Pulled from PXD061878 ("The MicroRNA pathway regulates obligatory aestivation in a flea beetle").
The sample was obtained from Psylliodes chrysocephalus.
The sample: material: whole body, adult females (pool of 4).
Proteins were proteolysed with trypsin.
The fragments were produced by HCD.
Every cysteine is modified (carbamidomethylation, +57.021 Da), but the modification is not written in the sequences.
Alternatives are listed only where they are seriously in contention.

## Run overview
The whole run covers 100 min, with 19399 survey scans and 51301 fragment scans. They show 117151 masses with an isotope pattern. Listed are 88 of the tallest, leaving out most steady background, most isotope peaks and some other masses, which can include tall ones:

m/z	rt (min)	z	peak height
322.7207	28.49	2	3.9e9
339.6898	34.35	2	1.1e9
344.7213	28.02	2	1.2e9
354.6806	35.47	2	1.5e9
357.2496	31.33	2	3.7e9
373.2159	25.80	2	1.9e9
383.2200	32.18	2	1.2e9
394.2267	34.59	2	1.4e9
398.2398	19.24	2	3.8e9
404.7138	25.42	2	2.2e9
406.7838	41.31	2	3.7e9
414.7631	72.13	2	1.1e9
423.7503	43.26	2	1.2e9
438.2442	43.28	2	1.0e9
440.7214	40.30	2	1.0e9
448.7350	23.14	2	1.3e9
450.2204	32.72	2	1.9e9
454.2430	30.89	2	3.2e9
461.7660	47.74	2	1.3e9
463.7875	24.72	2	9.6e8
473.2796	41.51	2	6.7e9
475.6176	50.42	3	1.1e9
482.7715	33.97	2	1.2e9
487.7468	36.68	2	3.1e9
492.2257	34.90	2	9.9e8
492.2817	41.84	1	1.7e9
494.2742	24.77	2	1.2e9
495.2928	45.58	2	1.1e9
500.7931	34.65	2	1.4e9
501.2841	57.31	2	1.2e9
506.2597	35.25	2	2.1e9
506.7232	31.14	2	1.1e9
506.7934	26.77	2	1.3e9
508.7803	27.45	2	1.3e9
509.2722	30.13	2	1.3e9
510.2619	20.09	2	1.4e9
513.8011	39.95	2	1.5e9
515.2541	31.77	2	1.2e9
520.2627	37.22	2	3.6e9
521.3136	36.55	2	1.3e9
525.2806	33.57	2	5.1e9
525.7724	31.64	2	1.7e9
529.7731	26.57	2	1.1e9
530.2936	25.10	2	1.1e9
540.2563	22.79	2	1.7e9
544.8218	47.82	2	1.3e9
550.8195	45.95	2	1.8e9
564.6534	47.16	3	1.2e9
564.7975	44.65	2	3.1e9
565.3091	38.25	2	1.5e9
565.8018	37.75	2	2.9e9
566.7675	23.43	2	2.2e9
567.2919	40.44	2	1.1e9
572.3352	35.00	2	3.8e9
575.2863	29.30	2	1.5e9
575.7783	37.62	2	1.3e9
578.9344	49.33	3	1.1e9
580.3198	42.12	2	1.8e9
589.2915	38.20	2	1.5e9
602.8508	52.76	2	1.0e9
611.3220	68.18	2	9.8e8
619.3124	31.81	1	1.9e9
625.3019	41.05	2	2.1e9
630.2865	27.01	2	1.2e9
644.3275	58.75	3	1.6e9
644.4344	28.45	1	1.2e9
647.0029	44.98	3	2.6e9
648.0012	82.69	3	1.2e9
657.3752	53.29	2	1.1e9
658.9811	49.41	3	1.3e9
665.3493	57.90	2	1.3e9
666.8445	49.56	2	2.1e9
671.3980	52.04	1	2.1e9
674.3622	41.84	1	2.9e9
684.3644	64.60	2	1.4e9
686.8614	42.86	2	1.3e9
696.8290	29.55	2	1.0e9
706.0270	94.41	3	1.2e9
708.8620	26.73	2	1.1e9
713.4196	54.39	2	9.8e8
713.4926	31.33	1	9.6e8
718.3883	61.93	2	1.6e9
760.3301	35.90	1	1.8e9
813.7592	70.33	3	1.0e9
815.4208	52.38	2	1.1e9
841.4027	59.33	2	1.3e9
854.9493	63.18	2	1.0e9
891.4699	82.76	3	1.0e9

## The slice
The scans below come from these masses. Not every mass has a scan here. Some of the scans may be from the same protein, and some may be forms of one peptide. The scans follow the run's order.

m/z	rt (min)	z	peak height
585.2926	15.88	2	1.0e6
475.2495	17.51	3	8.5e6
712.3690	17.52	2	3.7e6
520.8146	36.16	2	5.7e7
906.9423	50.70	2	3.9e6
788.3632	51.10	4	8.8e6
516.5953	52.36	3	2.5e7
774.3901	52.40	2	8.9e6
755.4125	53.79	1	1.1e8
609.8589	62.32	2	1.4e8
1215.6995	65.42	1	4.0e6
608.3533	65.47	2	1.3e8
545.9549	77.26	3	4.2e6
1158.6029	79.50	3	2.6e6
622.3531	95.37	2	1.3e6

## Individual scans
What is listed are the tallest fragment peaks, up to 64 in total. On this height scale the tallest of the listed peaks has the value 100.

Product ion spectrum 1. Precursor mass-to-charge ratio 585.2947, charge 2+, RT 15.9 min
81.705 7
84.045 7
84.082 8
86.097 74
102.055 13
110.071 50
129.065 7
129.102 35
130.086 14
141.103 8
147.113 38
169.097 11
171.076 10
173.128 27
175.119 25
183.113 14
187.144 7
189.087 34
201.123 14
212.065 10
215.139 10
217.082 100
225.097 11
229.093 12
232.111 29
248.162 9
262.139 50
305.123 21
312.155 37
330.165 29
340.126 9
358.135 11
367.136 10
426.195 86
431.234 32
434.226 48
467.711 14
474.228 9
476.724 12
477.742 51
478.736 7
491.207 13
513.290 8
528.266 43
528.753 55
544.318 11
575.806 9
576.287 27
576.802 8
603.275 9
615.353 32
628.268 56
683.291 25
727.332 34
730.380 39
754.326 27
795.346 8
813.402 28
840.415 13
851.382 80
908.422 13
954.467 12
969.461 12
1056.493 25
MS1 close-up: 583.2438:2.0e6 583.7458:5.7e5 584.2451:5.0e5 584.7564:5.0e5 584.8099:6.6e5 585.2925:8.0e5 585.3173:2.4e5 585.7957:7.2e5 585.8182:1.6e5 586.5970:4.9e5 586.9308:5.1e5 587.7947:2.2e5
Call: LSELVHNDDK - 99%
Source protein: Vinculin (PSYICH_LOCUS3225, A0A9P0G8R2)
Assigned peaks: 84.045 [imm(E-H2O)]; 84.082 [imm(K-NH3)]; 86.097 [imm(L/I)]; 102.055 [imm(E)]; 110.071 [imm(H)]; 129.102 [y(1)-H2O]; 130.086 [y(1)-NH3]; 147.113 [y(1)]; 173.128 [a(2)]; 183.113 [b(2)-H2O]; 201.123 [b(2)]; 262.139 [y(2)]; 312.155 [b(3)-H2O]; 330.165 [b(3)]; 367.136 [HND internal]; 476.724 [y(8)-NH3++]; 491.207 [y(4)]; 528.753 [y(9)++]; 576.287 [precursor-H2O++]; 628.268 [y(5)]; 727.332 [y(6)]; 840.415 [y(7)]; 969.461 [y(8)]; 1056.493 [y(9)]

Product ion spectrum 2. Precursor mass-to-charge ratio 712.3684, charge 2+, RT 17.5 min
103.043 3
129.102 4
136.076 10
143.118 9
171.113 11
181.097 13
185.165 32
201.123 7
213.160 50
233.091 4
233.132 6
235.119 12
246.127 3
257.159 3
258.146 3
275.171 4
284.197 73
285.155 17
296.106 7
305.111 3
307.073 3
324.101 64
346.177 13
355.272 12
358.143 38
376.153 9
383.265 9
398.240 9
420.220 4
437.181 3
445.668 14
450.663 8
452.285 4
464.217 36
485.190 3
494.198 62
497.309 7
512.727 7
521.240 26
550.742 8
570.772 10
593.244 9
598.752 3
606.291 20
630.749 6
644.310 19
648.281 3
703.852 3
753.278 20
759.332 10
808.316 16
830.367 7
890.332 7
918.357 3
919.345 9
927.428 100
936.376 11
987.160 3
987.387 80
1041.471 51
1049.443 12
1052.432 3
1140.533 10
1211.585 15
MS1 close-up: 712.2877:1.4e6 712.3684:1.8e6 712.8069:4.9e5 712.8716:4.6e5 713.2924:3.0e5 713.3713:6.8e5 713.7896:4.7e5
Call: LVAVNPADSHSASR - 99%
Source protein: Vinculin (PSYICH_LOCUS3225, A0A9P0G8R2)
Assigned peaks: 143.118 [VA-CO internal]; 171.113 [VA internal]; 185.165 [a(2)]; 213.160 [b(2)]; 284.197 [b(3)]; 285.155 [AVN internal]; 355.272 [a(4)]; 383.265 [b(4)]; 420.220 [y(4)]; 464.217 [y(9)++]; 497.309 [b(5)]; 512.727 [y(10)-NH3++]; 521.240 [y(10)++]; 570.772 [y(11)++]; 606.291 [y(12)++]; 644.310 [y(6)]; 703.852 [precursor-NH3++]; 759.332 [y(7)]; 830.367 [y(8)]; 927.428 [y(9)]; 1041.471 [y(10)]; 1140.533 [y(11)]; 1211.585 [y(12)]
Probable co-eluting peptide: YCIPHCSGGCGR/2 at m/z 712.29, with 324.101 [b(2)]; 593.244 [y(6)]; 753.278 [y(7)]; 890.332 [y(8)]; 918.357 [b(7)]; 987.387 [y(9)]

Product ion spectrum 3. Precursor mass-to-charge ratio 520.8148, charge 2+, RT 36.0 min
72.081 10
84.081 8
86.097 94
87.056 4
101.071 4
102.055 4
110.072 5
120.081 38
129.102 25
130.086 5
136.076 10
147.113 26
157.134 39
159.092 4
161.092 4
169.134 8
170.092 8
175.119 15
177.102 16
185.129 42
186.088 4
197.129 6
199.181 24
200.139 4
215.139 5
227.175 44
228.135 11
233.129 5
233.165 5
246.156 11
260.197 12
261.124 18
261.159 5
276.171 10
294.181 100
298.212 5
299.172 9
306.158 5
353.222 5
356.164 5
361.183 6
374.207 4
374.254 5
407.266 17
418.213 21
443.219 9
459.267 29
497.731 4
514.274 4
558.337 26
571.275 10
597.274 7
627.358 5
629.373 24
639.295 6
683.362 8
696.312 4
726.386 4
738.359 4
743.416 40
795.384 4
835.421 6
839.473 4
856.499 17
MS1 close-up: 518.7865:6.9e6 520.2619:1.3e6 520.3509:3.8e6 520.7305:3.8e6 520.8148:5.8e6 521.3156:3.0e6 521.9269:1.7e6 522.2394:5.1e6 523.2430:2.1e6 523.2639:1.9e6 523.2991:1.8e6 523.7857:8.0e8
Call: ALLNAVGNIR - 99%
Source protein: Vinculin (PSYICH_LOCUS3225, A0A9P0G8R2)
Assigned peaks: 72.081 [imm(V)]; 86.097 [imm(L/I)]; 87.056 [imm(N)]; 157.134 [a(2)]; 175.119 [y(1)]; 185.129 [b(2)]; 228.135 [AVG internal]; 298.212 [b(3)]; 299.172 [LNA internal]; 459.267 [y(4)]; 558.337 [y(5)]; 629.373 [y(6)]; 726.386 [y(7)-NH3]; 743.416 [y(7)]; 839.473 [y(8)-NH3]; 856.499 [y(8)]

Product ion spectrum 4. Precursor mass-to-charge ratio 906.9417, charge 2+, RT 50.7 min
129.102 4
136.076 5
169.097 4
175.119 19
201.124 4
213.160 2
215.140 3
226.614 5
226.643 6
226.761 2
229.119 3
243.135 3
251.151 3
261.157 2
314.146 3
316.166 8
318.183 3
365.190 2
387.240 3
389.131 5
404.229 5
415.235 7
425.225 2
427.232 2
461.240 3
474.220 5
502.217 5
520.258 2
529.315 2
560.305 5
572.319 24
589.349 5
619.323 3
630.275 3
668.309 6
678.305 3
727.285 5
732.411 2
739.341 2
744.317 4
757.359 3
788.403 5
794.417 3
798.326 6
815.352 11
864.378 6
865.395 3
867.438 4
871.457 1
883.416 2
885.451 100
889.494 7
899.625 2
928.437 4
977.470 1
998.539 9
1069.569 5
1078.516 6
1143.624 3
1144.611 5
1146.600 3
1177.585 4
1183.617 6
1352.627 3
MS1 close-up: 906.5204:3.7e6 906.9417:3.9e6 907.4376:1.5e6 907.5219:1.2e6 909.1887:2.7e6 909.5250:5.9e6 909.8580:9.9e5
Call: ASDDLQNAIPPMVQDAK - 99%
Source protein: Vinculin (PSYICH_LOCUS3225, A0A9P0G8R2)
Assigned peaks: 129.102 [y(1)-H2O]; 201.124 [y(2)-NH3]; 229.119 [DL internal]; 314.146 [QNA internal]; 389.131 [b(4)]; 425.225 [PPMV internal]; 427.232 [LQNA internal]; 461.240 [y(4)]; 474.220 [a(5)]; 502.217 [b(5)]; 560.305 [y(5)]; 630.275 [b(6)]; 668.309 [PPMVQD internal]; 727.285 [b(7)-NH3]; 744.317 [b(7)]; 788.403 [y(7)]; 798.326 [b(8)-NH3]; 815.352 [b(8)]; 867.438 [y(8)-H2O]; 885.451 [y(8)]; 928.437 [b(9)]; 998.539 [y(9)]; 1069.569 [y(10)]; 1183.617 [y(11)]

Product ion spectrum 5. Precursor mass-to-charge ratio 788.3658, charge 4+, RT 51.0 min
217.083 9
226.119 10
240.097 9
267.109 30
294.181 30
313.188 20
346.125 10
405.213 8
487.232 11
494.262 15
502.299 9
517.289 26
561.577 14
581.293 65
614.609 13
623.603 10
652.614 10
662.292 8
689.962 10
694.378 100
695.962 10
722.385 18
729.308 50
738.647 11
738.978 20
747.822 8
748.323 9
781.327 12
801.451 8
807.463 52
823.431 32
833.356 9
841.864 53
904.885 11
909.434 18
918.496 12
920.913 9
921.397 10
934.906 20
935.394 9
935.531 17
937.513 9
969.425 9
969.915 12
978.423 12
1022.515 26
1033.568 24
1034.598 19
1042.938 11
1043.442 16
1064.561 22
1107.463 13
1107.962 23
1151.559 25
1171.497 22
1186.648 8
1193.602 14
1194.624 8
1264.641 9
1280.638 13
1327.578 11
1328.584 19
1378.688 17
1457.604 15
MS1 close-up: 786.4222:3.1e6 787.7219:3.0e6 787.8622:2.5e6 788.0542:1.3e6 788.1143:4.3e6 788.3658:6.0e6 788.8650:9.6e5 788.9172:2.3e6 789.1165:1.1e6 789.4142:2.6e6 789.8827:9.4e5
Call: HETFFKDDANHDPQWSEEQIISAEFK picked at isotope +2 - 99%
Source protein: PurE domain-containing protein (PSYICH_LOCUS7516, A0A9P0GA29)
Assigned peaks: 217.083 [SE internal]; 226.119 [PQ internal]; 267.109 [b(2)]; 294.181 [y(2)]; 346.125 [SEE internal]; 405.213 [y(3)-H2O]; 494.262 [y(4)]; 561.577 [b(14)+++]; 581.293 [y(5)]; 623.603 [b(15)+++]; 652.614 [b(16)+++]; 662.292 [b(5)]; 694.378 [y(6)]; 729.308 [b(12)++]; 738.647 [b(18)+++]; 738.978 [b(18)+++ M+1]; 781.327 [b(19)+++]; 807.463 [y(7)]; 833.356 [b(14)-NH3++]; 841.864 [b(14)++]; 918.496 [y(8)-NH3]; 934.906 [b(15)++]; 935.531 [y(8)]; 969.425 [b(16)-H2O++]; 969.915 [b(16)-NH3++]; 978.423 [b(16)++]; 1042.938 [b(17)++]; 1043.442 [b(17)++ M+1]; 1064.561 [y(9)]; 1107.463 [b(18)++]; 1107.962 [b(18)++ M+1]; 1171.497 [b(19)++]; 1193.602 [y(10)]; 1280.638 [y(11)]; 1457.604 [b(12)]

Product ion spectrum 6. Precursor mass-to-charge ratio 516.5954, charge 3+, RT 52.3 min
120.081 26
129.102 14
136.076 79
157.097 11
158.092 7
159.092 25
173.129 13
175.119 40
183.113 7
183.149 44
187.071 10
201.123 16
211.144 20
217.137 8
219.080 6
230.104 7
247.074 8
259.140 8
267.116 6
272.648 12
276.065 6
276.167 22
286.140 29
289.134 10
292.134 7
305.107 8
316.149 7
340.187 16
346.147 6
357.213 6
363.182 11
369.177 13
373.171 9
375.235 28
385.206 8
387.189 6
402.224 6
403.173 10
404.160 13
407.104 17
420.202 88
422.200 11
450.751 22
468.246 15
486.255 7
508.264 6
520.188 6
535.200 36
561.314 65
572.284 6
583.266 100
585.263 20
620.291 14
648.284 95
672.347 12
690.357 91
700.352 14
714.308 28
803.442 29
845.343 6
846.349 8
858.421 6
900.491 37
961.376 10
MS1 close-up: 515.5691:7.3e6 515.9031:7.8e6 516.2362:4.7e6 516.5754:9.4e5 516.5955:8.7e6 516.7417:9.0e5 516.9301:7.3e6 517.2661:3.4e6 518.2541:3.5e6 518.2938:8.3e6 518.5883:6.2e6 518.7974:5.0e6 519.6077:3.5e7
Call: KCDMIPIEWVTR - 99%
Source protein: PurE domain-containing protein (PSYICH_LOCUS7516, A0A9P0GA29)
Assigned peaks: 158.092 [y(1)-NH3]; 159.092 [imm(W)]; 173.129 [VT-CO internal]; 175.119 [y(1)]; 183.113 [VT-H2O internal]; 183.149 [IP-CO internal]; 201.123 [VT internal]; 211.144 [IP internal]; 219.080 [DM-CO internal]; 247.074 [DM internal]; 259.140 [y(2)-NH3]; 272.648 [y(4)-NH3++]; 276.065 [CD internal]; 276.167 [y(2)]; 289.134 [b(2)]; 340.187 [PIE internal]; 373.171 [b(6)++]; 375.235 [y(3)]; 402.224 [y(6)++]; 404.160 [b(3)]; 407.104 [CDM internal]; 450.751 [y(7)++]; 520.188 [CDMI internal]; 535.200 [b(4)]; 561.314 [y(4)]; 620.291 [a(5)]; 648.284 [b(5)]; 672.347 [y(5)-H2O]; 690.357 [y(5)]; 803.442 [y(6)]; 858.421 [b(7)]; 900.491 [y(7)]

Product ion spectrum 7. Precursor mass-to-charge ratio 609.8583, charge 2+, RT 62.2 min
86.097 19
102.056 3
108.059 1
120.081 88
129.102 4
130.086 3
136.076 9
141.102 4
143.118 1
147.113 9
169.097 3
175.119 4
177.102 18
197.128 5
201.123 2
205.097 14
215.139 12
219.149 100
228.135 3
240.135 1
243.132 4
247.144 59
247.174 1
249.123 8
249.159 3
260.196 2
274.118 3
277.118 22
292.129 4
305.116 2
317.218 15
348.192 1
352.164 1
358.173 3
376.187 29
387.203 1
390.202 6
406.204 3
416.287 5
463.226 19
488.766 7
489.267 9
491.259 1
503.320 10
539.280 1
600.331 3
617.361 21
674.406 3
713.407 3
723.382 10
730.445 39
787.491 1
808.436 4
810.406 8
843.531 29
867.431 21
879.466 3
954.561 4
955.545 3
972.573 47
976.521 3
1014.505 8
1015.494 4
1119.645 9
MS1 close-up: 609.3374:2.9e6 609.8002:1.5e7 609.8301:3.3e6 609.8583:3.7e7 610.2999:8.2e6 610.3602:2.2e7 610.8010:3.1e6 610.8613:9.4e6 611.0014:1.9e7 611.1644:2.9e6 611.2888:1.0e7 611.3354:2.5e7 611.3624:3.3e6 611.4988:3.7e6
Call: VFEILNSVGIK - 99%
Source protein: PurE domain-containing protein (PSYICH_LOCUS7516, A0A9P0GA29)
Assigned peaks: 86.097 [imm(L/I)]; 102.056 [imm(E)]; 120.081 [imm(F)]; 129.102 [y(1)-H2O]; 130.086 [y(1)-NH3]; 147.113 [y(1)]; 219.149 [a(2)]; 228.135 [LN internal]; 247.144 [b(2)]; 249.123 [FE-CO internal]; 260.196 [y(2)]; 277.118 [FE internal]; 317.218 [y(3)]; 348.192 [a(3)]; 358.173 [b(3)-H2O]; 376.187 [b(3)]; 390.202 [FEI internal]; 416.287 [y(4)]; 489.267 [b(4)]; 503.320 [y(5)]; 600.331 [y(6)-NH3]; 617.361 [y(6)]; 730.445 [y(7)]; 843.531 [y(8)]; 954.561 [y(9)-H2O]; 955.545 [y(9)-NH3]; 972.573 [y(9)]; 1119.645 [y(10)]
Probable co-eluting peptide: EIPAFGLGTWK/2 at m/z 609.83, with 243.132 [b(2)]; 491.259 [y(4)]; 808.436 [y(7)]; 879.466 [y(8)]; 976.521 [y(9)]

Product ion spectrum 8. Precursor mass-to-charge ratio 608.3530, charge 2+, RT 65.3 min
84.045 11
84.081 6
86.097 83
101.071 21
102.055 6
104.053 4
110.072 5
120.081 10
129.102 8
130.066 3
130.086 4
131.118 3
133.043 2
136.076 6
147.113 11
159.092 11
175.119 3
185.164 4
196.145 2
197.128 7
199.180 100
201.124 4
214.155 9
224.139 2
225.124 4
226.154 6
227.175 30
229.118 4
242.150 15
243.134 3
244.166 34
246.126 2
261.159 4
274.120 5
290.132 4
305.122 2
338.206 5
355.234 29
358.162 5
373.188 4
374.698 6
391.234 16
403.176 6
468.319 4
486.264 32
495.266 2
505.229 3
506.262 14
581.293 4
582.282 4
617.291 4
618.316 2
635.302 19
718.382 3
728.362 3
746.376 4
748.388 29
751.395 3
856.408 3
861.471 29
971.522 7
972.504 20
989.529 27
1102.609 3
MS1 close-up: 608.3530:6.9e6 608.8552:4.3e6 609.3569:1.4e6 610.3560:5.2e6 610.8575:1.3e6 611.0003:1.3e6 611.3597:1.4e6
Call: LIQLLEDFPK - 99%
Source protein: 60S acidic ribosomal protein P0 (PSYICH_LOCUS5513, A0A9P0CLX2)
Assigned peaks: 84.045 [imm(E-H2O)]; 84.081 [imm(K-NH3)]; 86.097 [imm(L/I)]; 101.071 [imm(Q)]; 102.055 [imm(E)]; 120.081 [imm(F)]; 129.102 [y(1)-H2O]; 130.086 [y(1)-NH3]; 147.113 [y(1)]; 199.180 [a(2)]; 214.155 [IQ-CO internal]; 225.124 [LE-H2O internal]; 226.154 [y(2)-H2O]; 227.175 [b(2)]; 242.150 [IQ internal]; 243.134 [LE internal]; 244.166 [y(2)]; 338.206 [b(3)-NH3]; 355.234 [b(3)]; 358.162 [LED internal]; 374.698 [y(6)++]; 391.234 [y(3)]; 468.319 [b(4)]; 486.264 [y(8)-H2O++]; 495.266 [y(8)++]; 505.229 [LEDF internal]; 506.262 [y(4)]; 617.291 [y(5)-H2O]; 635.302 [y(5)]; 748.388 [y(6)]; 861.471 [y(7)]; 971.522 [y(8)-H2O]; 972.504 [y(8)-NH3]; 989.529 [y(8)]; 1102.609 [y(9)]

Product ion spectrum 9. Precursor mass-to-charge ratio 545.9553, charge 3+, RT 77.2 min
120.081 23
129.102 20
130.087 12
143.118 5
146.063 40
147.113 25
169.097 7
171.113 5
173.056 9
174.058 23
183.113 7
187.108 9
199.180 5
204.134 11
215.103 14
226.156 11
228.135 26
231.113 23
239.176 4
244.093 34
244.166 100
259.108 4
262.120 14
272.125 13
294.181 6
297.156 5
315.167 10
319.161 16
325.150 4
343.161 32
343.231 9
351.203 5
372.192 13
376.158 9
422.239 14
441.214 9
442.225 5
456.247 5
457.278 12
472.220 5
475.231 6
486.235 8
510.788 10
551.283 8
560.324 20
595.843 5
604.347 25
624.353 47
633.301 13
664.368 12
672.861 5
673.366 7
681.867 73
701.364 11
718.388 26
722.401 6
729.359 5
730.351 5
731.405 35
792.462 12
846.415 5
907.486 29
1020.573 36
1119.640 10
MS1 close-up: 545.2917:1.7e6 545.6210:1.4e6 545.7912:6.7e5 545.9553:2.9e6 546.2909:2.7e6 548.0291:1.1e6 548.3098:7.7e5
Call: AAESASVKIHAQ[Deamidated]THGK - 30%
Source protein: Vinculin (PSYICH_LOCUS3225, A0A9P0G8R2), if the peptide is right
Assigned peaks: 129.102 [y(1)-H2O]; 130.087 [y(1)-NH3]; 147.113 [y(1)]; 187.108 [y(2)-NH3]; 204.134 [y(2)]; 272.125 [b(3)]; 510.788 [y(9)++]; 560.324 [y(10)++]; 1020.573 [y(9)]; 1119.640 [y(10)]

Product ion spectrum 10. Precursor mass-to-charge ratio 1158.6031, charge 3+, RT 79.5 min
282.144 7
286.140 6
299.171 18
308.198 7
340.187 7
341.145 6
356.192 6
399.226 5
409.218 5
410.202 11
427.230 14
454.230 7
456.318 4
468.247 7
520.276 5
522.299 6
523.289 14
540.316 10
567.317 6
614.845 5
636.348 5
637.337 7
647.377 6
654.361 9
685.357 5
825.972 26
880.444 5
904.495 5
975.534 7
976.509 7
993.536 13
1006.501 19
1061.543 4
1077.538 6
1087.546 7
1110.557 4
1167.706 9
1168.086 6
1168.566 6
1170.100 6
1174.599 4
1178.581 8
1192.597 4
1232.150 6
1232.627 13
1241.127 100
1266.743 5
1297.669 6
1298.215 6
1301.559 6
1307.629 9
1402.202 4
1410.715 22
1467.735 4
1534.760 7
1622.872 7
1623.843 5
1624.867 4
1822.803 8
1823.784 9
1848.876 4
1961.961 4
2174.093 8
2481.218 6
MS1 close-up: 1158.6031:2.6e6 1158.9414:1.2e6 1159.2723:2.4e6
Call: QAVQINPELPPLPDINSLNLETAPSHYFIDK - 99%
Source protein: Vinculin (PSYICH_LOCUS3225, A0A9P0G8R2)
Assigned peaks: 282.144 [b(3)-NH3]; 299.171 [b(3)]; 308.198 [LPP internal]; 340.187 [PEL internal]; 341.145 [NPE internal]; 356.192 [QIN internal]; 409.218 [b(4)-H2O]; 410.202 [b(4)-NH3]; 427.230 [b(4)]; 454.230 [INPE internal]; 520.276 [PPLPD internal]; 522.299 [y(4)]; 523.289 [b(5)-NH3]; 540.316 [b(5)]; 636.348 [b(6)-H2O]; 637.337 [b(6)-NH3]; 647.377 [PELPPL internal]; 654.361 [b(6)]; 685.357 [y(5)]; 880.444 [b(8)]; 975.534 [b(9)-H2O]; 976.509 [b(9)-NH3]; 993.536 [b(9)]; 1006.501 [y(8)]; 1077.538 [y(9)]; 1087.546 [y(19)++]; 1178.581 [y(10)]; 1192.597 [y(21)++]; 1232.150 [y(22)-H2O++]; 1232.627 [y(22)-NH3++]; 1241.127 [y(22)++]; 1297.669 [y(23)++]; 1307.629 [y(11)]; 1402.202 [y(25)-NH3++]; 1410.715 [y(25)++]; 1467.735 [y(26)++]; 1534.760 [y(13)]; 1961.961 [y(17)]; 2174.093 [y(19)]; 2481.218 [y(22)]

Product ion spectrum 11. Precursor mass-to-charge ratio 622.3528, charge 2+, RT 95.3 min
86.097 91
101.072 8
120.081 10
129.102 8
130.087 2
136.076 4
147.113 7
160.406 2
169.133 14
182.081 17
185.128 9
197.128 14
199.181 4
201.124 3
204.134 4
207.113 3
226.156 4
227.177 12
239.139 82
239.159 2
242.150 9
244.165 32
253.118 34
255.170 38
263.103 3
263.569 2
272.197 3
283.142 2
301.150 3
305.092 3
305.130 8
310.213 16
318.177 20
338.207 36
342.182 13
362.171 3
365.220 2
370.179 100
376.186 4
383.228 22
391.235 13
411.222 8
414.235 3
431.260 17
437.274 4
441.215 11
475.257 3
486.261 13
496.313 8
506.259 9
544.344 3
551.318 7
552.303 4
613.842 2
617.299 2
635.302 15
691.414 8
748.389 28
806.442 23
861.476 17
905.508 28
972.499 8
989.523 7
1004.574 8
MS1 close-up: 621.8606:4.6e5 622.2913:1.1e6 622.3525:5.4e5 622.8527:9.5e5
Relative to scan 8, this peptide measures about 28.00 Da heavier. The peaks in common include scan 8's y(1), y(2), y(3), y(4), y(5), y(6), y(7) and y(8). Shifted by that mass: scan 8's b(2) to 255.170, b(3) to 383.228, b(4) to 496.313.
Call: [Formyl]-LIQLLEDFPK - 85%
Source protein: 60S acidic ribosomal protein P0 (PSYICH_LOCUS5513, A0A9P0CLX2)
Assigned peaks: 86.097 [imm(L/I)]; 101.072 [imm(Q)]; 120.081 [imm(F)]; 129.102 [y(1)-H2O]; 130.087 [y(1)-NH3]; 147.113 [y(1)]; 226.156 [y(2)-H2O]; 227.177 [a(2)]; 244.165 [y(2)]; 255.170 [b(2)]; 365.220 [b(3)-H2O]; 383.228 [b(3)]; 391.235 [y(3)]; 486.261 [y(8)-H2O++]; 496.313 [b(4)]; 506.259 [y(4)]; 613.842 [precursor-NH3++]; 617.299 [y(5)-H2O]; 635.302 [y(5)]; 748.389 [y(6)]; 861.476 [y(7)]; 972.499 [y(8)-NH3]; 989.523 [y(8)]

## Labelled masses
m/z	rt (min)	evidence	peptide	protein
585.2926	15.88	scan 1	LSELVHNDDK	Vinculin (A0A9P0G8R2)
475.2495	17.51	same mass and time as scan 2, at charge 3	LVAVNPADSHSASR	Vinculin (A0A9P0G8R2)
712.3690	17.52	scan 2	LVAVNPADSHSASR	Vinculin (A0A9P0G8R2)
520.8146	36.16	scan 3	ALLNAVGNIR	Vinculin (A0A9P0G8R2)
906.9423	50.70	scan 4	ASDDLQNAIPPMVQDAK	Vinculin (A0A9P0G8R2)
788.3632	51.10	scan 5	HETFFKDDANHDPQWSEEQIISAEFK picked at isotope +2	PurE domain-containing protein (A0A9P0GA29)
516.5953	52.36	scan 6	KCDMIPIEWVTR	PurE domain-containing protein (A0A9P0GA29)
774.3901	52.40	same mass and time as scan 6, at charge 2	KCDMIPIEWVTR	PurE domain-containing protein (A0A9P0GA29)
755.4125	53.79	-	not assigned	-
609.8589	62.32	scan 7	VFEILNSVGIK	PurE domain-containing protein (A0A9P0GA29)
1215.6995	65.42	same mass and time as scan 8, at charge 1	LIQLLEDFPK	60S acidic ribosomal protein P0 (A0A9P0CLX2)
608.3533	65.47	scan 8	LIQLLEDFPK	60S acidic ribosomal protein P0 (A0A9P0CLX2)
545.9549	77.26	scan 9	AAESASVKIHAQ[Deamidated]THGK (only a guess)	Vinculin (A0A9P0G8R2), if the peptide is right
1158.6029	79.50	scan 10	QAVQINPELPPLPDINSLNLETAPSHYFIDK	Vinculin (A0A9P0G8R2)
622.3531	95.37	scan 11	[Formyl]-LIQLLEDFPK	60S acidic ribosomal protein P0 (A0A9P0CLX2)

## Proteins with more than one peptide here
- Scans 1, 2, 3, 4 and 10: 5 peptides of Vinculin (PSYICH_LOCUS3225, A0A9P0G8R2). These scans cover residues 679-709, 716-756 and 887-896 of its 1021 residues. Scan 9 may belong here too.
- Scans 5, 6 and 7: 3 peptides of PurE domain-containing protein (PSYICH_LOCUS7516, A0A9P0GA29). These scans cover residues 70-80, 96-107 and 132-157 of its 426 residues.